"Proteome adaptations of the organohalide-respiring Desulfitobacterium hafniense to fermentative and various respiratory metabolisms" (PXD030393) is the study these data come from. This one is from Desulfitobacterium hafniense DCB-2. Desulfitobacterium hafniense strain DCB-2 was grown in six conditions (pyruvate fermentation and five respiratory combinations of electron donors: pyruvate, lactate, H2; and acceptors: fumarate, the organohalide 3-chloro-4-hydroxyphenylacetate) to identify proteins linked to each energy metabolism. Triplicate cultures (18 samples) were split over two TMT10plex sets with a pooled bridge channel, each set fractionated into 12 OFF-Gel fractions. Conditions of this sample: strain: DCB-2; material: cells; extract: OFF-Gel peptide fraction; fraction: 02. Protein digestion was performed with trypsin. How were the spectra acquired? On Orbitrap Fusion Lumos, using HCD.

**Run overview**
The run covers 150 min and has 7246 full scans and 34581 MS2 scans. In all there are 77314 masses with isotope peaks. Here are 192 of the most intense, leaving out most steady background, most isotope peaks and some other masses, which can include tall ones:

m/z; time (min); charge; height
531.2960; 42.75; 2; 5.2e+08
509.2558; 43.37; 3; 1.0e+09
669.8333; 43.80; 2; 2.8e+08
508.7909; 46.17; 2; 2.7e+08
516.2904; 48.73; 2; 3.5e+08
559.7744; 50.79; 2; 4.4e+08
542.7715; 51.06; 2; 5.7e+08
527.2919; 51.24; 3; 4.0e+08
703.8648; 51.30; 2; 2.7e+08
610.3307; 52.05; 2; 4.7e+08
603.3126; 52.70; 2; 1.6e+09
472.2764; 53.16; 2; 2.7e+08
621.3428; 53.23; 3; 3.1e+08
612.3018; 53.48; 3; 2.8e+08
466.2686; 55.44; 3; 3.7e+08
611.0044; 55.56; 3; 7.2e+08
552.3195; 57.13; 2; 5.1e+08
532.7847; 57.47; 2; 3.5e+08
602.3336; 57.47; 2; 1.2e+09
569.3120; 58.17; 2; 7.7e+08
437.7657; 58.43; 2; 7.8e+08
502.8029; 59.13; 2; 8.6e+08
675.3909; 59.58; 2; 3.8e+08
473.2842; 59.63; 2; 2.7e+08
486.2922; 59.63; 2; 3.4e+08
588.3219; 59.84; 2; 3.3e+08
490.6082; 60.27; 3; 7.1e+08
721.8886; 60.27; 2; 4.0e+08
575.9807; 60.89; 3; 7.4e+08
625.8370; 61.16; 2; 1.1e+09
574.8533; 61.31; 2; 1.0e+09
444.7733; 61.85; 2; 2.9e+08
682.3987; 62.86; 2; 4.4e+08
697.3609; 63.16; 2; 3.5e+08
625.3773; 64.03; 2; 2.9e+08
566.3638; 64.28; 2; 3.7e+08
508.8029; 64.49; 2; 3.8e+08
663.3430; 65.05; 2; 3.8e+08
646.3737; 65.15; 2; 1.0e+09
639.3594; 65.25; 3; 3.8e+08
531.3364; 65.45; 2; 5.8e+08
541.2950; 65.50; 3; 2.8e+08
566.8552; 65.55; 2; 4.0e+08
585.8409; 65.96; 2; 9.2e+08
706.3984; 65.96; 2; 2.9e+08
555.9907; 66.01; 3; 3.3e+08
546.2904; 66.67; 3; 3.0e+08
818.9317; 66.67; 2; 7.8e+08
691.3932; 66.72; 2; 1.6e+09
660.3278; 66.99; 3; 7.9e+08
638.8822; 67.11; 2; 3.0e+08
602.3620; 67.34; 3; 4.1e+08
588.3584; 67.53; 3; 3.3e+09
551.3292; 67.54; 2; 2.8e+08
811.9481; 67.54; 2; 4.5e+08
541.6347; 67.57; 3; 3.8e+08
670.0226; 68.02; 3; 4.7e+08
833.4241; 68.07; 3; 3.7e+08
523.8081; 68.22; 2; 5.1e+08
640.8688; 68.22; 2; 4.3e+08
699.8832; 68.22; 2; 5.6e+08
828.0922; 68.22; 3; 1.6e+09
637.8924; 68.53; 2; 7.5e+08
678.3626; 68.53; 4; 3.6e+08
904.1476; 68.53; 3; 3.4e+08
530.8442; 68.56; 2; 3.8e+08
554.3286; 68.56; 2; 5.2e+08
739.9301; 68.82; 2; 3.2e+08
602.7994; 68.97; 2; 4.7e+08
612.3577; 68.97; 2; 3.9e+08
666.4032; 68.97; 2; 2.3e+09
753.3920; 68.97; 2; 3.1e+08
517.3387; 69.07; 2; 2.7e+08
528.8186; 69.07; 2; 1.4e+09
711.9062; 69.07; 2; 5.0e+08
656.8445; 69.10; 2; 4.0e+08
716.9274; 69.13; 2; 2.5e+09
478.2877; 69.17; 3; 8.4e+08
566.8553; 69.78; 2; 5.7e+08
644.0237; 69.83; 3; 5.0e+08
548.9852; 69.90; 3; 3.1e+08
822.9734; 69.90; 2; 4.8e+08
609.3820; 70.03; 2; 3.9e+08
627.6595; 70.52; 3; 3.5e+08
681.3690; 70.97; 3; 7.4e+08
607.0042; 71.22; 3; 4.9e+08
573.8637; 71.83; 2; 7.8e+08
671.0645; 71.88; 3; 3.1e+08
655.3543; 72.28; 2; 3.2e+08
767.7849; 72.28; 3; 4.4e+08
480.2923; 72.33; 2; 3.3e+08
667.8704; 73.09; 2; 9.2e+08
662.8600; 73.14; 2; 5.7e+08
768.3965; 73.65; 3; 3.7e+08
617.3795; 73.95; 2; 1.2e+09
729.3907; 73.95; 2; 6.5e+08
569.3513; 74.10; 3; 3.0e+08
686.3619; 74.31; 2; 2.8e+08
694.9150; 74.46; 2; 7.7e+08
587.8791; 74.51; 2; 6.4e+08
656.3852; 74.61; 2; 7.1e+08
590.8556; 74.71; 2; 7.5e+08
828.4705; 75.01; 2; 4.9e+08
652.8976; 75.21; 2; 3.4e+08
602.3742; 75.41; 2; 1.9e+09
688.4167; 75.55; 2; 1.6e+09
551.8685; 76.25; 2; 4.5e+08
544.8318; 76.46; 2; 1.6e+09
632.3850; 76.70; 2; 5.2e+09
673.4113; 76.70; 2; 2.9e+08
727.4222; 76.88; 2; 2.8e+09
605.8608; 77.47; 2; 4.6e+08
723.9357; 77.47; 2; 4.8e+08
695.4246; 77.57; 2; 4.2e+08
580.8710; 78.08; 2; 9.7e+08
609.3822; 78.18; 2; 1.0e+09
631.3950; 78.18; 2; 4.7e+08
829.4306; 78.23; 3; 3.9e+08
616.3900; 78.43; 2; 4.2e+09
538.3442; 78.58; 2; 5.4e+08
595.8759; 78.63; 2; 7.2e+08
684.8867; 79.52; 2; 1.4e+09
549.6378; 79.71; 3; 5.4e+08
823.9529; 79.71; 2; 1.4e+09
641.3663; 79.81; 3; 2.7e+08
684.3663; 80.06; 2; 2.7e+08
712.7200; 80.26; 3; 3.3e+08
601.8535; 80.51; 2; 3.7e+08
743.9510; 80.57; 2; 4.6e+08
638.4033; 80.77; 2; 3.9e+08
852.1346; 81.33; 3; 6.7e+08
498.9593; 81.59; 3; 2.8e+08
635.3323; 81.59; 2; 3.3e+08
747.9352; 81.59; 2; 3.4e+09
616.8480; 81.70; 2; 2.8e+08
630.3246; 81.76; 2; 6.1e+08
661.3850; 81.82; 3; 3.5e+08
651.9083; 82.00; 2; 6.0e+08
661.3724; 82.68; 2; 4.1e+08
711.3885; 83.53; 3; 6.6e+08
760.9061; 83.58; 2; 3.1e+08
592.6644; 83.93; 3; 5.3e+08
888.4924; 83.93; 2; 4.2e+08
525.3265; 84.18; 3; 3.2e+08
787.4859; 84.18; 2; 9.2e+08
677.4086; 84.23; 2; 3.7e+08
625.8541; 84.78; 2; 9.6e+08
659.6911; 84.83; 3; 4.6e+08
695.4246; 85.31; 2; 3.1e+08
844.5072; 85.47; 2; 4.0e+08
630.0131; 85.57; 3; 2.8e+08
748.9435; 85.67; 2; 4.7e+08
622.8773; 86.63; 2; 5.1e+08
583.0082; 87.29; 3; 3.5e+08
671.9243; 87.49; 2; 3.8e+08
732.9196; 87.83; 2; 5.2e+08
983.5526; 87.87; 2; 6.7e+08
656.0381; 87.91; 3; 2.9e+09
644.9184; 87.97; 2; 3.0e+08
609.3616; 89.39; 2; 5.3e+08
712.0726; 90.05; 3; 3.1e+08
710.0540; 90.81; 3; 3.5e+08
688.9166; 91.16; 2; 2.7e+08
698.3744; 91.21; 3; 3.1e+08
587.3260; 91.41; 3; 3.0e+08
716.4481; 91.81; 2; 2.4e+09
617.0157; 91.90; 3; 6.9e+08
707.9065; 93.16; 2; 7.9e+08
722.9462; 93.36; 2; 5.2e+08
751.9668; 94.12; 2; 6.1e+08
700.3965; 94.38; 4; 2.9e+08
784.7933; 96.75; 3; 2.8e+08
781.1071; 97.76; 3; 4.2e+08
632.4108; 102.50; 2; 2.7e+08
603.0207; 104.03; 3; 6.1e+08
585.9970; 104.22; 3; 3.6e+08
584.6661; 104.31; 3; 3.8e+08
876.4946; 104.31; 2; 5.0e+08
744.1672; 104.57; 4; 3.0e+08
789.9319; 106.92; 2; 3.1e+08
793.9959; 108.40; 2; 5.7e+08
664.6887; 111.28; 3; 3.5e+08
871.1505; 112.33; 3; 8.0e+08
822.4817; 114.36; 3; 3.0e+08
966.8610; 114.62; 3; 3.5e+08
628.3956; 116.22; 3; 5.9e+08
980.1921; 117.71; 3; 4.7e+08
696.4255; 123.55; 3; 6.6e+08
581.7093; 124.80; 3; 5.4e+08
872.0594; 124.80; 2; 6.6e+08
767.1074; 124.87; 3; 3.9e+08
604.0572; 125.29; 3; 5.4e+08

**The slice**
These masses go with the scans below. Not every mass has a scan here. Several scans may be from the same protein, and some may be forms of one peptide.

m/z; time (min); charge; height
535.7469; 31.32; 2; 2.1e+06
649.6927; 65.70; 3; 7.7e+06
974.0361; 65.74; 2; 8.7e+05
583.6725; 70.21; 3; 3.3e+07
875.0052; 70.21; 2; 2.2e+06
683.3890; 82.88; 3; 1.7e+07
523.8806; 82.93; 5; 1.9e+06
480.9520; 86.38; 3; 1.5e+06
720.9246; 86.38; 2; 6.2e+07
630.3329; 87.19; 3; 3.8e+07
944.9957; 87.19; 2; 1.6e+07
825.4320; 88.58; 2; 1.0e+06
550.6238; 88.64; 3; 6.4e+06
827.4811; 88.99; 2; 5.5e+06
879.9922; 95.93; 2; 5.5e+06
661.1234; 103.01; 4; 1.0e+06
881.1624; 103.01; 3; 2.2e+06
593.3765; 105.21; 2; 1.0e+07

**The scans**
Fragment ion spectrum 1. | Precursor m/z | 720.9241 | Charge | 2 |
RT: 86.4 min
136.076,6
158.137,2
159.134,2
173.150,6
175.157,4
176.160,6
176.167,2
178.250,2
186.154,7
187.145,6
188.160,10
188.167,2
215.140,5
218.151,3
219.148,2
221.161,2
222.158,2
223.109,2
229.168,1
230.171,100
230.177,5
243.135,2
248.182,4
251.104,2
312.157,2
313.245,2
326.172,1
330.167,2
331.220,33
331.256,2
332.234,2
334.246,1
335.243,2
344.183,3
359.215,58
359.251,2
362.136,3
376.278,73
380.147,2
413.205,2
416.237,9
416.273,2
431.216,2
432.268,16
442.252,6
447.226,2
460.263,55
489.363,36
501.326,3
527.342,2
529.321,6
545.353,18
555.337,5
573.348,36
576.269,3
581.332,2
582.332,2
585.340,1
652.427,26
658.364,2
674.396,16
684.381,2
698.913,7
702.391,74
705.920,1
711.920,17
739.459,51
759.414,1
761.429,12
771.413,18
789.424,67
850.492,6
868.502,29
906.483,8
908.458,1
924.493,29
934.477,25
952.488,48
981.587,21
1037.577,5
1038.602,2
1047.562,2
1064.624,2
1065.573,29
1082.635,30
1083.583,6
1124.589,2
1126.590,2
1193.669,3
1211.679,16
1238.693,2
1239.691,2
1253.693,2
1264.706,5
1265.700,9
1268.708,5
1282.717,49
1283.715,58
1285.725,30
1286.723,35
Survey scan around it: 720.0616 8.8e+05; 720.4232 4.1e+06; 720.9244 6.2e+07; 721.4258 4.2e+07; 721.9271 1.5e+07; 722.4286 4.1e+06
Sequence: [+229.1629]-ETLESYIK[+229.1629]
Posterior probability: 99%
Alternative assignments: -
From: Ribonuclease Y (rny, Q24W62)
Labelled peaks:
136.076 → immonium Y
187.145 → internal TL-CO
215.140 → internal TL
223.109 → internal SY-CO
230.171 → intact tag
243.135 → internal LE
251.104 → internal SY
312.157 → internal LES-H2O
326.172 → internal TLE-H2O
330.167 → internal LES
331.220 → a1+
344.183 → internal TLE
359.215 → b1+
359.251 → y1-NH3+
362.136 → internal ESY-H2O
376.278 → y1+
380.147 → internal ESY
431.216 → internal TLES
432.268 → a2+
442.252 → b2-H2O+
460.263 → b2+
489.363 → y2+
545.353 → a3+
555.337 → b3-H2O+
573.348 → b3+
652.427 → y3+
674.396 → a4+
684.381 → b4-H2O+
702.391 → b4+
711.920 → p-H2O++
739.459 → y4+
761.429 → a5+
771.413 → b5-H2O+
789.424 → b5+
850.492 → y5-H2O+
868.502 → y5+
924.493 → a6+
934.477 → b6-H2O+
952.488 → b6+
981.587 → y6+
1037.577 → a7+
1047.562 → b7-H2O+
1064.624 → y7-H2O+
1065.573 → b7+
1082.635 → y7+

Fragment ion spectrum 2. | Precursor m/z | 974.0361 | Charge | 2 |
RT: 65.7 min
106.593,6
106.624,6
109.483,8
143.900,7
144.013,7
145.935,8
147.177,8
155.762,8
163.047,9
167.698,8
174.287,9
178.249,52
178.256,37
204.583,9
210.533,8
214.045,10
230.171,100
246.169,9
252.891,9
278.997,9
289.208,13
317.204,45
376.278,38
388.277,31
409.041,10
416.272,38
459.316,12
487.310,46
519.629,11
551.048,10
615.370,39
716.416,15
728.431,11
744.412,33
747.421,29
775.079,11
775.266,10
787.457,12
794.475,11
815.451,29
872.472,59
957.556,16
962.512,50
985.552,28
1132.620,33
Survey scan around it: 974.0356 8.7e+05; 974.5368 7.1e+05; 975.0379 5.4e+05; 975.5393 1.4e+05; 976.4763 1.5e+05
Sequence: [+229.1629]-SVAQEAGISQGNAEK[+229.1629]
Posterior probability: 99%
Alternative assignments: -
From: Methyl-accepting chemotaxis sensory transducer (Dhaf_4075, B8FT68)
Labelled peaks:
230.171 → intact tag
289.208 → a1+
317.204 → b1+
376.278 → y1+
388.277 → a2+
416.272 → b2+
459.316 → a3+
487.310 → b3+
615.370 → b4+
716.416 → a5+
744.412 → b5+
747.421 → y5+
787.457 → a6+
815.451 → b6+
872.472 → b7+
957.556 → a8+
962.512 → y7+
985.552 → b8+
1132.620 → y9+

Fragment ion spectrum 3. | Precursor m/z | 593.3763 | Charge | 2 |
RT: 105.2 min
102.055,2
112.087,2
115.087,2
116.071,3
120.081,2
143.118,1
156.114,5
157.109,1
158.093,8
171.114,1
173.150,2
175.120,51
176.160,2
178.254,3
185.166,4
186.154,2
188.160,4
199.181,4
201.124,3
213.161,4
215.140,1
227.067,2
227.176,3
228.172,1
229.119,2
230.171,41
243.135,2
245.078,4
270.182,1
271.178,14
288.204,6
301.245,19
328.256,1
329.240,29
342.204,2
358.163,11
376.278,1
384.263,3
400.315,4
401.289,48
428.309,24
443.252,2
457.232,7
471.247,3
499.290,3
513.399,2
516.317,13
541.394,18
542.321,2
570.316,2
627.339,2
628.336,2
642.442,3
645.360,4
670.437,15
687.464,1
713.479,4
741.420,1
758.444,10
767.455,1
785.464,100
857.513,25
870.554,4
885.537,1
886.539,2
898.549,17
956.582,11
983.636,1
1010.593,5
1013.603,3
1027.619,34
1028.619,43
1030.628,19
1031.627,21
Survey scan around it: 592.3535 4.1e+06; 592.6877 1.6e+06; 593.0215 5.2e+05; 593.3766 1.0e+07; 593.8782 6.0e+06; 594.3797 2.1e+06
Sequence: [+229.1629]-VVLEDILR
Posterior probability: 99%
Alternative assignments: -
From: L-threonine dehydratase (ilvA, B8FYH6)
Labelled peaks:
102.055 → immonium E
112.087 → immonium R-NH3
157.109 → y1-H2O+
158.093 → y1-NH3+
175.120 → y1+
185.166 → internal VL-CO
199.181 → internal IL-CO
201.124 → internal DI-CO
213.161 → internal VL
215.140 → internal LE-CO
227.067 → internal ED-H2O
227.176 → internal IL
229.119 → internal DI
230.171 → intact tag
243.135 → internal LE
245.078 → internal ED
271.178 → y2-NH3+
288.204 → y2+
301.245 → a1+
329.240 → b1+
342.204 → internal VLE
358.163 → internal LED
384.263 → y3-NH3+
400.315 → a2+
401.289 → y3+
428.309 → b2+
457.232 → internal VLED
471.247 → internal LEDI
499.290 → y4-NH3+
513.399 → a3+
516.317 → y4+
541.394 → b3+
628.336 → y5-NH3+
642.442 → a4+
645.360 → y5+
670.437 → b4+
741.420 → y6-NH3+
758.444 → y6+
767.455 → b5-H2O+
785.464 → b5+
857.513 → y7+
870.554 → a6+
898.549 → b6+

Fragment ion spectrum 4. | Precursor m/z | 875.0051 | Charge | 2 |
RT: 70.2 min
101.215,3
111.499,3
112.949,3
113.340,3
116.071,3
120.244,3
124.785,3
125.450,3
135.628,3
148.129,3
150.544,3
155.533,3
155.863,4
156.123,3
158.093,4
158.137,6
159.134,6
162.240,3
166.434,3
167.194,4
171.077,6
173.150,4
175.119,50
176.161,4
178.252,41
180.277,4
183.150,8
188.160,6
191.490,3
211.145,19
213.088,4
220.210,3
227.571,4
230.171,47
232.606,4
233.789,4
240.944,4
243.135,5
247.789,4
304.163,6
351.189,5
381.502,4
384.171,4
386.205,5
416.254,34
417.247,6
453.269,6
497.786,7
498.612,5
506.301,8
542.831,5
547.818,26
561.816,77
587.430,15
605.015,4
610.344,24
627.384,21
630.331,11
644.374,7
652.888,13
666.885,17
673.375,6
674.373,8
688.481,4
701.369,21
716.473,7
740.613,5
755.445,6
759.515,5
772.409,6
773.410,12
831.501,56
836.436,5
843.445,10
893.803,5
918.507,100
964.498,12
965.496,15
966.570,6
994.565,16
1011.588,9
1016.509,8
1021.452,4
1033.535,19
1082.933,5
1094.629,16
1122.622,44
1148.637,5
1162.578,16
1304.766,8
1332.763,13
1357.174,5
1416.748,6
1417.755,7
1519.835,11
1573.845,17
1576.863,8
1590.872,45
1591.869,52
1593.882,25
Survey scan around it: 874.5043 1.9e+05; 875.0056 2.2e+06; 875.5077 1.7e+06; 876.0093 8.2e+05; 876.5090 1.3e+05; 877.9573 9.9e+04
Sequence: [+229.1629]-K[+229.1629]EDYQPLIER
Posterior probability: 99%
Alternative assignments: -
From: L-threonine dehydratase (ilvA, B8FYH6)
Labelled peaks:
158.093 → y1-NH3+
175.119 → y1+
183.150 → internal PL-CO
211.145 → internal PL
230.171 → intact tag
243.135 → internal IE
304.163 → y2+
417.247 → y3+
453.269 → internal PLIE
561.816 → b5++
587.430 → b1+
610.344 → b6++
627.384 → y5+
666.885 → b7++
688.481 → a2+
716.473 → b2+
755.445 → y6+
831.501 → b3+
918.507 → y7+
966.570 → a4+
994.565 → b4+
1016.509 → y8-NH3+
1033.535 → y8+
1094.629 → a5+
1122.622 → b5+
1162.578 → y9+
1304.766 → a7+
1332.763 → b7+

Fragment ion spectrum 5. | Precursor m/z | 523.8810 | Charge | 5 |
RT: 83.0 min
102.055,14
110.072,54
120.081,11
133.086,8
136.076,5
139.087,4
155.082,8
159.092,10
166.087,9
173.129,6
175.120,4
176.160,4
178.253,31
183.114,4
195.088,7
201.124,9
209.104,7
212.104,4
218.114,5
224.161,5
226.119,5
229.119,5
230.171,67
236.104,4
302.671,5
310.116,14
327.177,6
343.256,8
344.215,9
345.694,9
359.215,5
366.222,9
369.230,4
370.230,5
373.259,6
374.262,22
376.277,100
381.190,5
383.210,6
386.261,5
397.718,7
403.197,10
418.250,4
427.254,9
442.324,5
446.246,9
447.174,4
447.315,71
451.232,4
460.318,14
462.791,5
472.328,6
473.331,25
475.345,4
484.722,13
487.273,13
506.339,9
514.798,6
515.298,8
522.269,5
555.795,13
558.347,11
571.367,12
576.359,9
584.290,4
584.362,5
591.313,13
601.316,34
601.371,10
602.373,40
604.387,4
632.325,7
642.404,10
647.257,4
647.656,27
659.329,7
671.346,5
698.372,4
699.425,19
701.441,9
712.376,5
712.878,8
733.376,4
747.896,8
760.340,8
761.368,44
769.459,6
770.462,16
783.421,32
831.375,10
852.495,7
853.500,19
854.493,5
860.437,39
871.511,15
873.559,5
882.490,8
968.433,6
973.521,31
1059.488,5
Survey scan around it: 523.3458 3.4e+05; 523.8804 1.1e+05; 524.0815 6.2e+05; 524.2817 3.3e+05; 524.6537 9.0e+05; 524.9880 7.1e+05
Sequence: [+229.1629]-ESWEVIHAIEAHHGDVEAK[+229.1629]
Posterior probability: 99%
Alternative assignments: -
From: Ribonuclease Y (rny, Q24W62)
Labelled peaks:
102.055 → immonium E
110.072 → immonium H
159.092 → immonium W
224.161 → y2++
230.171 → intact tag
310.116 → internal HGD
359.215 → b1+
376.277 → y1+
418.250 → a2+
446.246 → b2+
447.174 → internal HHGD
447.315 → y2+
451.232 → internal HAIE
555.795 → b7++
558.347 → y3-H2O+
576.359 → y3+
591.313 → b8++
632.325 → b3+
647.656 → b15+++
712.376 → b10++
712.878 → b10++ iso1
733.376 → a4+
747.896 → b11++
761.368 → b4+
860.437 → b5+
973.521 → b6+

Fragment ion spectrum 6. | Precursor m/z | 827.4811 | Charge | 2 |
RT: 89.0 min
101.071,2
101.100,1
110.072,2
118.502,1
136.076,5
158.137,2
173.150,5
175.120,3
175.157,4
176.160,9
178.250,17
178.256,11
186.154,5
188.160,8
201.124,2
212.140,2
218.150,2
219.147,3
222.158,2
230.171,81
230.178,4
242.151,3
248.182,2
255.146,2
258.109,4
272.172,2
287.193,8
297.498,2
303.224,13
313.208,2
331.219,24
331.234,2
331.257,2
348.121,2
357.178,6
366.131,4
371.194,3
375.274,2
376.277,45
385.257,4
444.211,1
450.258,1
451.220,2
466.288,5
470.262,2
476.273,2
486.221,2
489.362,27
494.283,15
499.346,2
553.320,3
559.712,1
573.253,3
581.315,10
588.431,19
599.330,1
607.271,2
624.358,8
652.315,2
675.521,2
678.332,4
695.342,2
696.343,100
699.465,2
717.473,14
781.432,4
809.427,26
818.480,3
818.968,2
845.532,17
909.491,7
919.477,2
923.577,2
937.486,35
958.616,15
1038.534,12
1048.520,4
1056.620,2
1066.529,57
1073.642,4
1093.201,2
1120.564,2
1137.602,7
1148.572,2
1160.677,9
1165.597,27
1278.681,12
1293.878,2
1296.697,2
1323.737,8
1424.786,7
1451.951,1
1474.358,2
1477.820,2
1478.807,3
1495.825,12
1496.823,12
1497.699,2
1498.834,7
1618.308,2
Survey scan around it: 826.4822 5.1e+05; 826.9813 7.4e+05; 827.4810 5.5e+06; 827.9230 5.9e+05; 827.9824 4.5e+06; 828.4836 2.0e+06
Sequence: [+229.1629]-TYSDIQEVIK[+229.1629]
Posterior probability: 99%
Alternative assignments: -
From: DUF4367 domain-containing protein (Dhaf_3810, B8FRR6)
Labelled peaks:
101.071 → immonium Q
136.076 → immonium Y
230.171 → intact tag
242.151 → internal IQ
258.109 → internal QE
303.224 → a1+
331.219 → b1+
348.121 → internal YSD-H2O
357.178 → internal DIQ
366.131 → internal YSD
371.194 → internal IQE
376.277 → y1+
444.211 → internal SDIQ
466.288 → a2+
470.262 → internal IQEV
476.273 → b2-H2O+
486.221 → internal DIQE
489.362 → y2+
494.283 → b2+
553.320 → a3+
581.315 → b3+
588.431 → y3+
678.332 → b4-H2O+
696.343 → b4+
699.465 → y4-H2O+
717.473 → y4+
781.432 → a5+
809.427 → b5+
818.480 → p-H2O++
818.968 → p-NH3++
845.532 → y5+
909.491 → a6+
919.477 → b6-H2O+
937.486 → b6+
958.616 → y6+
1038.534 → a7+
1048.520 → b7-H2O+
1056.620 → y7-NH3+
1066.529 → b7+
1073.642 → y7+
1137.602 → a8+
1148.572 → b8-NH3+
1160.677 → y8+
1165.597 → b8+
1278.681 → b9+
1323.737 → y9+

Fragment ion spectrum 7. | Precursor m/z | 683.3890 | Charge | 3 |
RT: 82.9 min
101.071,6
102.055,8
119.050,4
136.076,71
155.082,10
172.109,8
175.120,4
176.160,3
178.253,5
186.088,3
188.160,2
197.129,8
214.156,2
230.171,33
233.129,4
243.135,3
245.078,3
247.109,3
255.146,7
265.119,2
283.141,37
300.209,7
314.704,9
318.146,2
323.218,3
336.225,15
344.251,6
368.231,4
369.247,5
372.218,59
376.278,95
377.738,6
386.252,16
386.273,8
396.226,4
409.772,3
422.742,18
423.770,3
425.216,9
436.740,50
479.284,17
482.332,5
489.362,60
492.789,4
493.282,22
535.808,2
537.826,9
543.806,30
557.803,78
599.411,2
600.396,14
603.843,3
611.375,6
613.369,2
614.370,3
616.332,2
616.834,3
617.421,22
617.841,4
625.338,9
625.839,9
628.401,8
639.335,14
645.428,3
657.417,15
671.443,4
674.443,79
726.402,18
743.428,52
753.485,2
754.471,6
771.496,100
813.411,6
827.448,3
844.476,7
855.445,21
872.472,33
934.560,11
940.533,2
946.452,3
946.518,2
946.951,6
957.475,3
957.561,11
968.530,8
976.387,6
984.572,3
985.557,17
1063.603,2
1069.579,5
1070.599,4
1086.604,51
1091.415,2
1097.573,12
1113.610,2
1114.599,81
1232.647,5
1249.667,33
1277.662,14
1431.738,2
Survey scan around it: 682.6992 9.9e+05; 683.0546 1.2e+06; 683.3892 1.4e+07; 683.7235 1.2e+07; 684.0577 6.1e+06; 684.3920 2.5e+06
Sequence: [+229.1629]-RIEDELEYPGQIK[+229.1629]
Posterior probability: 99%
Alternative assignments: -
From: Ribonuclease Y (rny, Q24W62)
Labelled peaks:
101.071 → immonium Q
102.055 → immonium E
136.076 → immonium Y
155.082 → internal PG
186.088 → internal GQ
230.171 → intact tag
243.135 → internal IE
245.078 → internal ED
283.141 → internal PGQ
314.704 → b3++
318.146 → internal YPG
372.218 → b4++
376.278 → y1+
377.738 → y5-NH3++
386.252 → y5++
386.273 → b1+
396.226 → internal PGQI
436.740 → b5++
482.332 → b2-NH3+
489.362 → y2+
493.282 → b6++
557.803 → b7++
599.411 → y3-H2O+
611.375 → b3-NH3+
617.421 → y3+
628.401 → b3+
639.335 → b8++
657.417 → y4-NH3+
674.443 → y4+
726.402 → b4-NH3+
743.428 → b4+
754.471 → y5-NH3+
771.496 → y5+
844.476 → a5+
855.445 → b5-NH3+
872.472 → b5+
934.560 → y6+
957.561 → a6+
968.530 → b6-NH3+
985.557 → b6+
1063.603 → y7+
1086.604 → a7+
1097.573 → b7-NH3+
1114.599 → b7+
1249.667 → a8+
1277.662 → b8+
1431.738 → b10+

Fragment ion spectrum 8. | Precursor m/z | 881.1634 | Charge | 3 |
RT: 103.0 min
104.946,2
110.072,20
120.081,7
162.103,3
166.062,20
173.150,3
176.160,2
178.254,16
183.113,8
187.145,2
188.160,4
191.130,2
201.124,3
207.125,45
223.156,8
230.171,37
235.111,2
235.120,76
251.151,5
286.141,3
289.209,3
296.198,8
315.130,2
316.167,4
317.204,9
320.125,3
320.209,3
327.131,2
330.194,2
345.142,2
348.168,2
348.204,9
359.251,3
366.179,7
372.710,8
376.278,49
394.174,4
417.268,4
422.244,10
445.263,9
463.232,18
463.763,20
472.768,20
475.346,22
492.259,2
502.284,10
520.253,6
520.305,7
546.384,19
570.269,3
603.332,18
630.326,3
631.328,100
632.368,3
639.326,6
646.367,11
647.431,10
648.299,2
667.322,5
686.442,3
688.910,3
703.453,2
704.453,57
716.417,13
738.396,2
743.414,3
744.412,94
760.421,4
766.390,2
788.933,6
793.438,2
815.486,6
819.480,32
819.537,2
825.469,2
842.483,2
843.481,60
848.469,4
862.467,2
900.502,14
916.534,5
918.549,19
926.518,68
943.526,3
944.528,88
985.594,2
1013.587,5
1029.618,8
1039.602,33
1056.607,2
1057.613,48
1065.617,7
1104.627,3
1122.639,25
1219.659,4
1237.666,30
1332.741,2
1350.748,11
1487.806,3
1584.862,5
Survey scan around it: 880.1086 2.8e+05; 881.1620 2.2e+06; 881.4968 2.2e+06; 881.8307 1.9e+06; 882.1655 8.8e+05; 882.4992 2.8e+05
Sequence: [+229.1629]-SQGEIVTLPHIDGFVDGTAVK[+229.1629]
Posterior probability: 99%
Alternative assignments: -
From: L-threonine dehydratase (ilvA, B8FYH6)
Labelled peaks:
110.072 → immonium H
120.081 → immonium F
183.113 → internal VT-H2O
201.124 → internal VT
207.125 → internal PH-CO
223.156 → internal HI-CO
230.171 → intact tag
235.120 → internal PH
251.151 → internal HI
286.141 → internal IDG
289.209 → a1+
315.130 → internal QGE
317.204 → b1+
320.125 → internal DGF
345.142 → internal DGTA
348.204 → internal LPH
359.251 → y1-NH3+
366.179 → internal HID
376.278 → y1+
417.268 → a2+
445.263 → b2+
463.232 → internal PHID
475.346 → y2+
502.284 → b3+
520.253 → internal PHIDG
546.384 → y3+
603.332 → a4+
631.328 → b4+
646.367 → b10++
647.431 → y4+
667.322 → internal PHIDGF
686.442 → y5-H2O+
704.453 → y5+
716.417 → a5+
744.412 → b5+
760.421 → b12++
788.933 → b13++
815.486 → a6+
819.480 → y6+
825.469 → b6-H2O+
843.481 → b6+
862.467 → b14++
916.534 → a7+
918.549 → y7+
926.518 → b7-H2O+
944.528 → b7+
1029.618 → a8+
1039.602 → b8-H2O+
1057.613 → b8+
1065.617 → y8+
1104.627 → y9-H2O+
1122.639 → y9+
1219.659 → y10-H2O+
1237.666 → y10+
1332.741 → y11-H2O+
1350.748 → y11+
1487.806 → y12+
1584.862 → y13+

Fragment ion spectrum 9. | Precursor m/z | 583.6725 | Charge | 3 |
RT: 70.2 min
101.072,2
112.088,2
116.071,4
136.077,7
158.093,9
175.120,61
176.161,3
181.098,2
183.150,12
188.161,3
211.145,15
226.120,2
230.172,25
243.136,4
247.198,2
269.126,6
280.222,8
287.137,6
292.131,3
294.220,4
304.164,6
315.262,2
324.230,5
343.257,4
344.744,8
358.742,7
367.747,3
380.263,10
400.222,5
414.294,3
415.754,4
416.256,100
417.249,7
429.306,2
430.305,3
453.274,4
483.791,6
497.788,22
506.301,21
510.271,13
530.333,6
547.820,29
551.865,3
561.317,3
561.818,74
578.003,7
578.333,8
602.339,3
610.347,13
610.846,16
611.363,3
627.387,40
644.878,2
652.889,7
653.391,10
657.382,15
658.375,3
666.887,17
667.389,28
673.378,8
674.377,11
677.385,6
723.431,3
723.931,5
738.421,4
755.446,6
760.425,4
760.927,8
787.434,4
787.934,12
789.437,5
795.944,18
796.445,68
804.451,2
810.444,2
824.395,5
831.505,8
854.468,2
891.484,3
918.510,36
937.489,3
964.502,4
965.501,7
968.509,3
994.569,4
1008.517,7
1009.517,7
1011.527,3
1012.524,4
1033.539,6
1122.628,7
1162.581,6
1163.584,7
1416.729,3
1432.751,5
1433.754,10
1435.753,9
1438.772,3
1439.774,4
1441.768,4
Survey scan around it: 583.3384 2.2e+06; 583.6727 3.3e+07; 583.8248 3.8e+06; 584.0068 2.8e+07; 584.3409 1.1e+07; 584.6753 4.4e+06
Same neutral mass as scan 4, in a different charge state and at about the same time. Recurring here: that scan's y1+, y2+, y3+, y5+, y6+, y7+, y8+ and y9+.
Sequence: [+229.1629]-K[+229.1629]EDYQPLIER
Posterior probability: 99%
Alternative assignments: -
From: L-threonine dehydratase (ilvA, B8FYH6)
Labelled peaks:
101.072 → immonium Q
112.088 → immonium R-NH3
136.077 → immonium Y
158.093 → y1-NH3+
175.120 → y1+
183.150 → internal PL-CO
211.145 → internal PL
226.120 → internal QP
230.172 → intact tag
243.136 → internal IE
287.137 → y2-NH3+
292.131 → internal YQ
294.220 → b1++
304.164 → y2+
324.230 → internal PLI
358.742 → b2++
400.222 → y3-NH3+
416.256 → b3++
417.249 → y3+
453.274 → internal PLIE
497.788 → b4++
530.333 → y4+
561.818 → b5++
578.003 → p-NH3+++
578.333 → p-NH3+++ iso1
610.347 → b6++
610.846 → b6++ iso1
627.387 → y5+
658.375 → b7-NH3++
666.887 → b7++
723.431 → b8++
738.421 → y6-NH3+
755.446 → y6+
831.505 → b3+
918.510 → y7+
994.569 → b4+
1033.539 → y8+
1122.628 → b5+
1162.581 → y9+
1163.584 → y9+ iso1

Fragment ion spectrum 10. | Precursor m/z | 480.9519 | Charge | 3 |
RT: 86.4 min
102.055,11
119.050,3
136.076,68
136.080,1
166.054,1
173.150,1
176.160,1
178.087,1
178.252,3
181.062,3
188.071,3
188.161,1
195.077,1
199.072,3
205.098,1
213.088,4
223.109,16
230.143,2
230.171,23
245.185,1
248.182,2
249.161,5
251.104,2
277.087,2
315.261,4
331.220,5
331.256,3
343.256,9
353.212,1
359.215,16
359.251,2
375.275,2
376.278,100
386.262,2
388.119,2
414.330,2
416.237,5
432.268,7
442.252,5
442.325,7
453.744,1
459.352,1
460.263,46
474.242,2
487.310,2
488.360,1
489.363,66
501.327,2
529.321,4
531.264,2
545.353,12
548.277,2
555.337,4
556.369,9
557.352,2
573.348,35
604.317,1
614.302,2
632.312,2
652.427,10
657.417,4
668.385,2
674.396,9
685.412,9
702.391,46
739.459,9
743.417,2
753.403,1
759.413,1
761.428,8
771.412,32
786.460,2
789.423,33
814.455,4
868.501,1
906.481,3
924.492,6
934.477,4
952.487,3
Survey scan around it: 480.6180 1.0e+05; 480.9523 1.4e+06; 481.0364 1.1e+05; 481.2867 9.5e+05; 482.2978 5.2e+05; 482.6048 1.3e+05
Same neutral mass as scan 1, at another charge and at about the same time. Recurring here: scan 1's b4+, b5+, b6+, y1+, y2+, y3+, y4+ and y5+.
Sequence: [+229.1629]-ETLESYIK[+229.1629]
Posterior probability: 99%
Alternative assignments: -
From: Ribonuclease Y (rny, Q24W62)
Labelled peaks:
102.055 → immonium E
136.076 → immonium Y
223.109 → internal SY-CO
230.171 → intact tag
245.185 → y2++
251.104 → internal SY
331.220 → a1+
359.215 → b1+
359.251 → y1-NH3+
376.278 → y1+
432.268 → a2+
442.252 → b2-H2O+
460.263 → b2+
489.363 → y2+
545.353 → a3+
555.337 → b3-H2O+
573.348 → b3+
652.427 → y3+
674.396 → a4+
702.391 → b4+
739.459 → y4+
761.428 → a5+
771.412 → b5-H2O+
789.423 → b5+
868.501 → y5+
924.492 → a6+
934.477 → b6-H2O+
952.487 → b6+

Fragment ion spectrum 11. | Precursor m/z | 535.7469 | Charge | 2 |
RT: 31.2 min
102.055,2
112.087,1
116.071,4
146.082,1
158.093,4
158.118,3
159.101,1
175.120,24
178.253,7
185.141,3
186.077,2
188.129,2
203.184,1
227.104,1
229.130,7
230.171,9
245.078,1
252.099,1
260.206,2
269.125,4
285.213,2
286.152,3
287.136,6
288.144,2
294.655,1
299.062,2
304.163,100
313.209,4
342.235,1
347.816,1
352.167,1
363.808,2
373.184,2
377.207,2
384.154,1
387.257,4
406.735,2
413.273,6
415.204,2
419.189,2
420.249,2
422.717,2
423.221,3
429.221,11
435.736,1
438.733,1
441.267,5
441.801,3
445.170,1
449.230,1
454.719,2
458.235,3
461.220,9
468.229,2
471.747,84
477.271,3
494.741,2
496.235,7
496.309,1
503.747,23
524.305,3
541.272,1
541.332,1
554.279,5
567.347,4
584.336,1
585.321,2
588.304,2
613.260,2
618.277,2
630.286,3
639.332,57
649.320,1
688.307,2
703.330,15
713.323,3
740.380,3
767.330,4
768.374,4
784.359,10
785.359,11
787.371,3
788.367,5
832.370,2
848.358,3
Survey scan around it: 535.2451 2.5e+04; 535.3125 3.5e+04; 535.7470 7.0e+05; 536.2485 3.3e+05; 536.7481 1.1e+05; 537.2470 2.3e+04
Sequence: no peptide assigned

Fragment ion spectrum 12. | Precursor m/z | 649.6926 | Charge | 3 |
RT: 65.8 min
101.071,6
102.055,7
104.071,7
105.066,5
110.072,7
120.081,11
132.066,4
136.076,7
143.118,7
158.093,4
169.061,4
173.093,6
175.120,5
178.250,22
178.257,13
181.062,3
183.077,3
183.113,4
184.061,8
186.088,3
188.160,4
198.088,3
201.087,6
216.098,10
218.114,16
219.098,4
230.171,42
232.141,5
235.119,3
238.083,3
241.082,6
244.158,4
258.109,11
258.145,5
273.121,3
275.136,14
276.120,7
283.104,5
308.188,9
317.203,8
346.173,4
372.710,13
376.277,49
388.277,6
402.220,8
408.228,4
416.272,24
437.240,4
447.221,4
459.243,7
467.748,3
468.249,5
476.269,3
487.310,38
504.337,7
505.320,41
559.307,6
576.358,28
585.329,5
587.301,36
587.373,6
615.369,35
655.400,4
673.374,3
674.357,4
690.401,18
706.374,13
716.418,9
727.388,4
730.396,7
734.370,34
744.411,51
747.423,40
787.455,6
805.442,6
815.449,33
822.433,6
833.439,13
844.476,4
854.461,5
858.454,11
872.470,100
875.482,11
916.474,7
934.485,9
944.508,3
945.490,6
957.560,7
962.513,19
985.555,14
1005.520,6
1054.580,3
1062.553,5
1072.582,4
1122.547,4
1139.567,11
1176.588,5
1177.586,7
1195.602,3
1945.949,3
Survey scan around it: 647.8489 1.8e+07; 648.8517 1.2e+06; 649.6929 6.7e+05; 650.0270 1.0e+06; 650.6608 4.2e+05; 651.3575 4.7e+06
Same neutral mass as scan 2, in a different charge state and at about the same time. Shared peaks include that scan's b4+, b5+, b6+, b7+, b8+, y1+, y5+ and y7+.
Sequence: [+229.1629]-SVAQEAGISQGNAEK[+229.1629]
Posterior probability: 99%
Alternative assignments: -
From: Methyl-accepting chemotaxis sensory transducer (Dhaf_4075, B8FT68)
Labelled peaks:
101.071 → immonium Q
102.055 → immonium E
158.093 → internal QG-CO
173.093 → internal EA-CO
183.077 → internal EA-H2O
186.088 → internal QG
198.088 → internal SQ-H2O
201.087 → internal EA
216.098 → internal SQ
230.171 → intact tag
244.158 → y2-H2O++
258.109 → internal QE
258.145 → internal GIS
273.121 → internal SQG
317.203 → b1+
376.277 → y1+
388.277 → a2+
416.272 → b2+
487.310 → b3+
505.320 → y2+
576.358 → y3+
587.373 → a4+
615.369 → b4+
673.374 → y4-NH3+
690.401 → y4+
716.418 → a5+
727.388 → b5-NH3+
730.396 → y5-NH3+
744.411 → b5+
747.423 → y5+
787.455 → a6+
815.449 → b6+
844.476 → a7+
854.461 → b7-H2O+
858.454 → y6-NH3+
872.470 → b7+
875.482 → y6+
944.508 → y7-H2O+
945.490 → y7-NH3+
957.560 → a8+
962.513 → y7+
985.555 → b8+
1054.580 → b9-H2O+
1072.582 → b9+

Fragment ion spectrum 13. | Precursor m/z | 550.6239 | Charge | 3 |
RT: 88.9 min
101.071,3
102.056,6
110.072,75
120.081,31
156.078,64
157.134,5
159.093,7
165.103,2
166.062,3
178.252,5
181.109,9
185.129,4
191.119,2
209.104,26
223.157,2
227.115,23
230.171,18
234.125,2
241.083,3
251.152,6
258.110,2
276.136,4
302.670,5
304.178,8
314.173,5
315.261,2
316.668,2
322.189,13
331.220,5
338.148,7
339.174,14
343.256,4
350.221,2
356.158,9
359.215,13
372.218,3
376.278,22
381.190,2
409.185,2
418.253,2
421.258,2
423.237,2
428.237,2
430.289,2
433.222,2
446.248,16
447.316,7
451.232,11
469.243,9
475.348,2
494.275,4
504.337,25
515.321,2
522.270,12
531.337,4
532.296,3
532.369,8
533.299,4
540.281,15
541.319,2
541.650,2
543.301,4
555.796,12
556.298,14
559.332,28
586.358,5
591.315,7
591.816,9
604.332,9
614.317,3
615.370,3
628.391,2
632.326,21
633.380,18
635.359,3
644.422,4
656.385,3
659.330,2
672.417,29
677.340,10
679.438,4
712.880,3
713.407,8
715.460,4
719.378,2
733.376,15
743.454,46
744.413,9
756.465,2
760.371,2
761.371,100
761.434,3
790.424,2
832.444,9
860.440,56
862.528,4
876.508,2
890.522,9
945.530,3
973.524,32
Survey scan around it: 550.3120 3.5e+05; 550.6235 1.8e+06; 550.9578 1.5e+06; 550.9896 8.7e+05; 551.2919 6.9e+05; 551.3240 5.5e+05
Against scan 5, this peptide measures about 965.52 Da lighter. Recurring here: that scan's b1+, b2+, b3+, b4+, b5+, b6+, b7++ and b8++.
Sequence: [+229.1629]-ESWEVIHAIEAH
Posterior probability: 99%
Alternative assignments: -
From: Ribonuclease Y (rny, Q24W62)
Labelled peaks:
102.056 → immonium E
110.072 → immonium H
156.078 → y1+
157.134 → internal AI-CO
159.093 → immonium W
185.129 → internal AI
209.104 → y2-H2O+
223.157 → internal IH-CO
227.115 → y2+
230.171 → intact tag
251.152 → internal IH
314.173 → internal AIE
322.189 → internal IHA
331.220 → a1+
338.148 → y3-H2O+
339.174 → y6++
350.221 → internal VIH
356.158 → y3+
359.215 → b1+
418.253 → a2+
421.258 → internal VIHA
428.237 → b2-H2O+
446.248 → b2+
451.232 → y4-H2O+
469.243 → y4+
522.270 → y5-H2O+
540.281 → y5+
555.796 → b7++
556.298 → b7++ iso1
591.315 → b8++
591.816 → b8++ iso1
604.332 → a3+
614.317 → b3-H2O+
632.326 → b3+
659.330 → y6-H2O+
677.340 → y6+
733.376 → a4+
761.371 → b4+
790.424 → y7+
832.444 → a5+
860.440 → b5+
945.530 → a6+
973.524 → b6+

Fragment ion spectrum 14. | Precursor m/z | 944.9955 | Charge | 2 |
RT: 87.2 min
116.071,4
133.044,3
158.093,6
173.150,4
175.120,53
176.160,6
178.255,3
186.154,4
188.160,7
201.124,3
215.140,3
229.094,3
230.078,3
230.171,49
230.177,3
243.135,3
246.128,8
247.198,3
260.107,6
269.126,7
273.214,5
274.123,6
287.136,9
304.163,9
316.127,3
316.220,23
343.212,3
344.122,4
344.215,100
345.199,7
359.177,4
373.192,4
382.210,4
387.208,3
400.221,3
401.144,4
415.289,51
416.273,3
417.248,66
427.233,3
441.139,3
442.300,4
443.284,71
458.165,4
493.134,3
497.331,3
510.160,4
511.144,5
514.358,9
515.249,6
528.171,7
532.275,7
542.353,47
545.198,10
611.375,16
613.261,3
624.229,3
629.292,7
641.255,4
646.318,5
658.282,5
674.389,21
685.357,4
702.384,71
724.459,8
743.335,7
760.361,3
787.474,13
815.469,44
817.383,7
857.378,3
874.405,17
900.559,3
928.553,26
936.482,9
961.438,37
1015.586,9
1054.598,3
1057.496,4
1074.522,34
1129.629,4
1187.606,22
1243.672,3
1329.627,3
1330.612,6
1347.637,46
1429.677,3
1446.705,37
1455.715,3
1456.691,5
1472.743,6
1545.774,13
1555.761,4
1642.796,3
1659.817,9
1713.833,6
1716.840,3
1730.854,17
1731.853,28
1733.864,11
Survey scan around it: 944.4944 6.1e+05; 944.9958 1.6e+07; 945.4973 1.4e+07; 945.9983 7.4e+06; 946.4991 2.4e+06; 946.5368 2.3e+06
Sequence: [+229.1629]-NVVC[+57.0215]IISGGNNDIER
Posterior probability: 99%
Alternative assignments: -
From: L-threonine dehydratase (ilvA, B8FYH6)
Labelled peaks:
133.044 → immonium C(cam)
158.093 → y1-NH3+
175.120 → y1+
201.124 → internal IS
215.140 → internal IE-CO
229.094 → internal NN
230.078 → internal ND
230.171 → intact tag
243.135 → internal IE
246.128 → internal C[+57.0215]I-CO
260.107 → internal VC[+57.0215]
274.123 → internal C[+57.0215]I
287.136 → y2-NH3+
304.163 → y2+
316.127 → internal SGGN
316.220 → a1+
344.122 → internal NND
344.215 → b1+
359.177 → internal VVC[+57.0215]
373.192 → internal VC[+57.0215]I
387.208 → internal C[+57.0215]II
400.221 → y3-NH3+
401.144 → internal GNND
415.289 → a2+
417.248 → y3+
443.284 → b2+
514.358 → a3+
515.249 → y4-NH3+
532.275 → y4+
542.353 → b3+
629.292 → y5-NH3+
646.318 → y5+
674.389 → a4+
685.357 → b4-NH3+
702.384 → b4+
743.335 → y6-NH3+
760.361 → y6+
787.474 → a5+
815.469 → b5+
817.383 → y7+
857.378 → y8-NH3+
874.405 → y8+
900.559 → a6+
928.553 → b6+
936.482 → p-NH3++
961.438 → y9+
1015.586 → b7+
1054.598 → b8-H2O+
1057.496 → y10-NH3+
1074.522 → y10+
1129.629 → b9+
1187.606 → y11+
1243.672 → b10+
1329.627 → y12-H2O+
1330.612 → y12-NH3+
1347.637 → y12+
1429.677 → y13-NH3+
1446.705 → y13+
1455.715 → b12-NH3+
1472.743 → b12+
1545.774 → y14+

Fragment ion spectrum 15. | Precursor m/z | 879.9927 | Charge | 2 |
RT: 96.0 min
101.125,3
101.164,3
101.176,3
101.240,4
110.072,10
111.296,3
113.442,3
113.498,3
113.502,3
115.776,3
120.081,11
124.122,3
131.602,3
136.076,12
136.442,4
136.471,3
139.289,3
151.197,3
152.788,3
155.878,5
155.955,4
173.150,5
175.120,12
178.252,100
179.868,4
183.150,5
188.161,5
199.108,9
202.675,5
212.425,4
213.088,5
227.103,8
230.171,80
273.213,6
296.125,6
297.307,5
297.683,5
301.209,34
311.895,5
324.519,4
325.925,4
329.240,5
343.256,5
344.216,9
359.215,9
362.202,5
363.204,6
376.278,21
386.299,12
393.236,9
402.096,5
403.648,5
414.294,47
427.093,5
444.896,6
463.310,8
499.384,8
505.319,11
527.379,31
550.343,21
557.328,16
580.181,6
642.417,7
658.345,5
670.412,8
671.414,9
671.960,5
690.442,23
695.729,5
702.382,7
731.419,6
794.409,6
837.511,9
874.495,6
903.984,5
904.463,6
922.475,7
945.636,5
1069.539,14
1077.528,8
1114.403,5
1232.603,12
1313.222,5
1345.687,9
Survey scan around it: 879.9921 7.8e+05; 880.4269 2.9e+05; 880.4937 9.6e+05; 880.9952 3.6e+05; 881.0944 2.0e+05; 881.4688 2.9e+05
Sequence: [+229.1629]-ALLYFQEDSSK[+229.1629]
Posterior probability: 99%
Alternative assignments: -
From: DUF4367 domain-containing protein (Dhaf_3810, B8FRR6)
Labelled peaks:
120.081 → immonium F
136.076 → immonium Y
230.171 → intact tag
273.213 → a1+
301.209 → b1+
376.278 → y1+
386.299 → a2+
414.294 → b2+
463.310 → y2+
499.384 → a3+
527.379 → b3+
550.343 → y3+
690.442 → b4+
794.409 → y5+
837.511 → b5+
904.463 → y6-H2O+
922.475 → y6+
1069.539 → y7+
1232.603 → y8+
1345.687 → y9+

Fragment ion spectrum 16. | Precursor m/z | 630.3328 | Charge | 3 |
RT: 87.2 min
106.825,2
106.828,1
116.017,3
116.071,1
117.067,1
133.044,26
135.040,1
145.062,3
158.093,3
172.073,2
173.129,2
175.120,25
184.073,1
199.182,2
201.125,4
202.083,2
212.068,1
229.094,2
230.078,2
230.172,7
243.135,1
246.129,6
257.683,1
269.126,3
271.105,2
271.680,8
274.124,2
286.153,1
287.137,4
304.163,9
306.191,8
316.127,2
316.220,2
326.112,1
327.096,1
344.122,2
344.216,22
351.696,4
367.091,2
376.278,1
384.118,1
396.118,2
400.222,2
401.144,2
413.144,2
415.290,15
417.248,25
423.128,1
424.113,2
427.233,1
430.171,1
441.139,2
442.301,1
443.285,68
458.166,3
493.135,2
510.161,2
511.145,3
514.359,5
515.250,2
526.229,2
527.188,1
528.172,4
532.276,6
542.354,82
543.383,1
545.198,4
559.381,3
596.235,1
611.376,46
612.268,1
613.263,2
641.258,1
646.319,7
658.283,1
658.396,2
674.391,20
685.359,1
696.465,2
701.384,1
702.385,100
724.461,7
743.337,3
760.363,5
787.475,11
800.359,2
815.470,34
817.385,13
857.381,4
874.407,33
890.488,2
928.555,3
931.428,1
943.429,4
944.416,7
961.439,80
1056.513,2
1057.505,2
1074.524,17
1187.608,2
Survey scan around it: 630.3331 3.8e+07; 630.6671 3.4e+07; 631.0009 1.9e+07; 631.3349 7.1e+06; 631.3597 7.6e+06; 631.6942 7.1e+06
Same neutral mass as scan 14, at another charge and at about the same time. The peaks in common include that scan's y4+, y5+, y6+, y7+, y8+, y9+, y10+ and y11+.
Sequence: [+229.1629]-NVVC[+57.0215]IISGGNNDIER
Posterior probability: 99%
Alternative assignments: -
From: L-threonine dehydratase (ilvA, B8FYH6)
Labelled peaks:
117.067 → internal SG-CO
133.044 → immonium C(cam)
145.062 → internal SG
158.093 → y1-NH3+
172.073 → internal GN
173.129 → internal IS-CO
175.120 → y1+
184.073 → internal SGG-H2O
201.125 → internal IS
202.083 → internal SGG
229.094 → internal NN
230.078 → internal ND
230.172 → intact tag
243.135 → internal IE
246.129 → internal C[+57.0215]I-CO
274.124 → internal C[+57.0215]I
286.153 → y2-H2O+
287.137 → y2-NH3+
304.163 → y2+
316.127 → internal SGGN
316.220 → a1+
344.122 → internal NND
344.216 → b1+
400.222 → y3-NH3+
401.144 → internal GNND
415.290 → a2+
417.248 → y3+
443.285 → b2+
514.359 → a3+
515.250 → y4-NH3+
532.276 → y4+
542.354 → b3+
646.319 → y5+
674.391 → a4+
685.359 → b4-NH3+
702.385 → b4+
743.337 → y6-NH3+
760.363 → y6+
787.475 → a5+
800.359 → y7-NH3+
815.470 → b5+
817.385 → y7+
857.381 → y8-NH3+
874.407 → y8+
928.555 → b6+
943.429 → y9-H2O+
944.416 → y9-NH3+
961.439 → y9+
1056.513 → y10-H2O+
1057.505 → y10-NH3+
1074.524 → y10+
1187.608 → y11+

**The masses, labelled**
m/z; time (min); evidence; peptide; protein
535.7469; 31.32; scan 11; unknown; -
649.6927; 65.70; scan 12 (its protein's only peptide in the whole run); [+229.1629]-SVAQEAGISQGNAEK[+229.1629]; Methyl-accepting chemotaxis sensory transducer (B8FT68) (rests on one peptide)
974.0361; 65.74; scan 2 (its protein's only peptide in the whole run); [+229.1629]-SVAQEAGISQGNAEK[+229.1629]; Methyl-accepting chemotaxis sensory transducer (B8FT68) (rests on one peptide)
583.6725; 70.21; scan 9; [+229.1629]-K[+229.1629]EDYQPLIER; ilvA
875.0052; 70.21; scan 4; [+229.1629]-K[+229.1629]EDYQPLIER; ilvA
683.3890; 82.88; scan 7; [+229.1629]-RIEDELEYPGQIK[+229.1629]; rny
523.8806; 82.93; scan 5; [+229.1629]-ESWEVIHAIEAHHGDVEAK[+229.1629]; rny
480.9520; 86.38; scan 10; [+229.1629]-ETLESYIK[+229.1629]; rny
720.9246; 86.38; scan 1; [+229.1629]-ETLESYIK[+229.1629]; rny
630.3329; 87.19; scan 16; [+229.1629]-NVVC[+57.0215]IISGGNNDIER; ilvA
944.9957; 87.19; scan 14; [+229.1629]-NVVC[+57.0215]IISGGNNDIER; ilvA
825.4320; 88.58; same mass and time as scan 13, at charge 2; [+229.1629]-ESWEVIHAIEAH; rny
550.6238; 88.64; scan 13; [+229.1629]-ESWEVIHAIEAH; rny
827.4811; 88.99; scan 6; [+229.1629]-TYSDIQEVIK[+229.1629]; DUF4367 domain-containing protein (B8FRR6)
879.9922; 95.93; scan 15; [+229.1629]-ALLYFQEDSSK[+229.1629]; DUF4367 domain-containing protein (B8FRR6)
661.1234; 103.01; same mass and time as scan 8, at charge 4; [+229.1629]-SQGEIVTLPHIDGFVDGTAVK[+229.1629]; ilvA
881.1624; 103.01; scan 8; [+229.1629]-SQGEIVTLPHIDGFVDGTAVK[+229.1629]; ilvA
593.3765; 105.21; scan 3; [+229.1629]-VVLEDILR; ilvA

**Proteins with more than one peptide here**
- Scans 1, 5, 7, 10 and 13: 4 peptides of Ribonuclease Y (rny, Q24W62). These scans cover residues 399-417, 440-447 and 498-510 of its 524 residues.
- Scans 3, 4, 8, 9, 14 and 16: 4 peptides of L-threonine dehydratase (ilvA, B8FYH6). These scans cover residues 4-11, 220-240, 302-316 and 384-393 of its 415 residues.
- Scans 6 and 15: 2 peptides of DUF4367 domain-containing protein (Dhaf_3810, B8FRR6). These scans cover residues 161-170 and 202-212 of its 289 residues.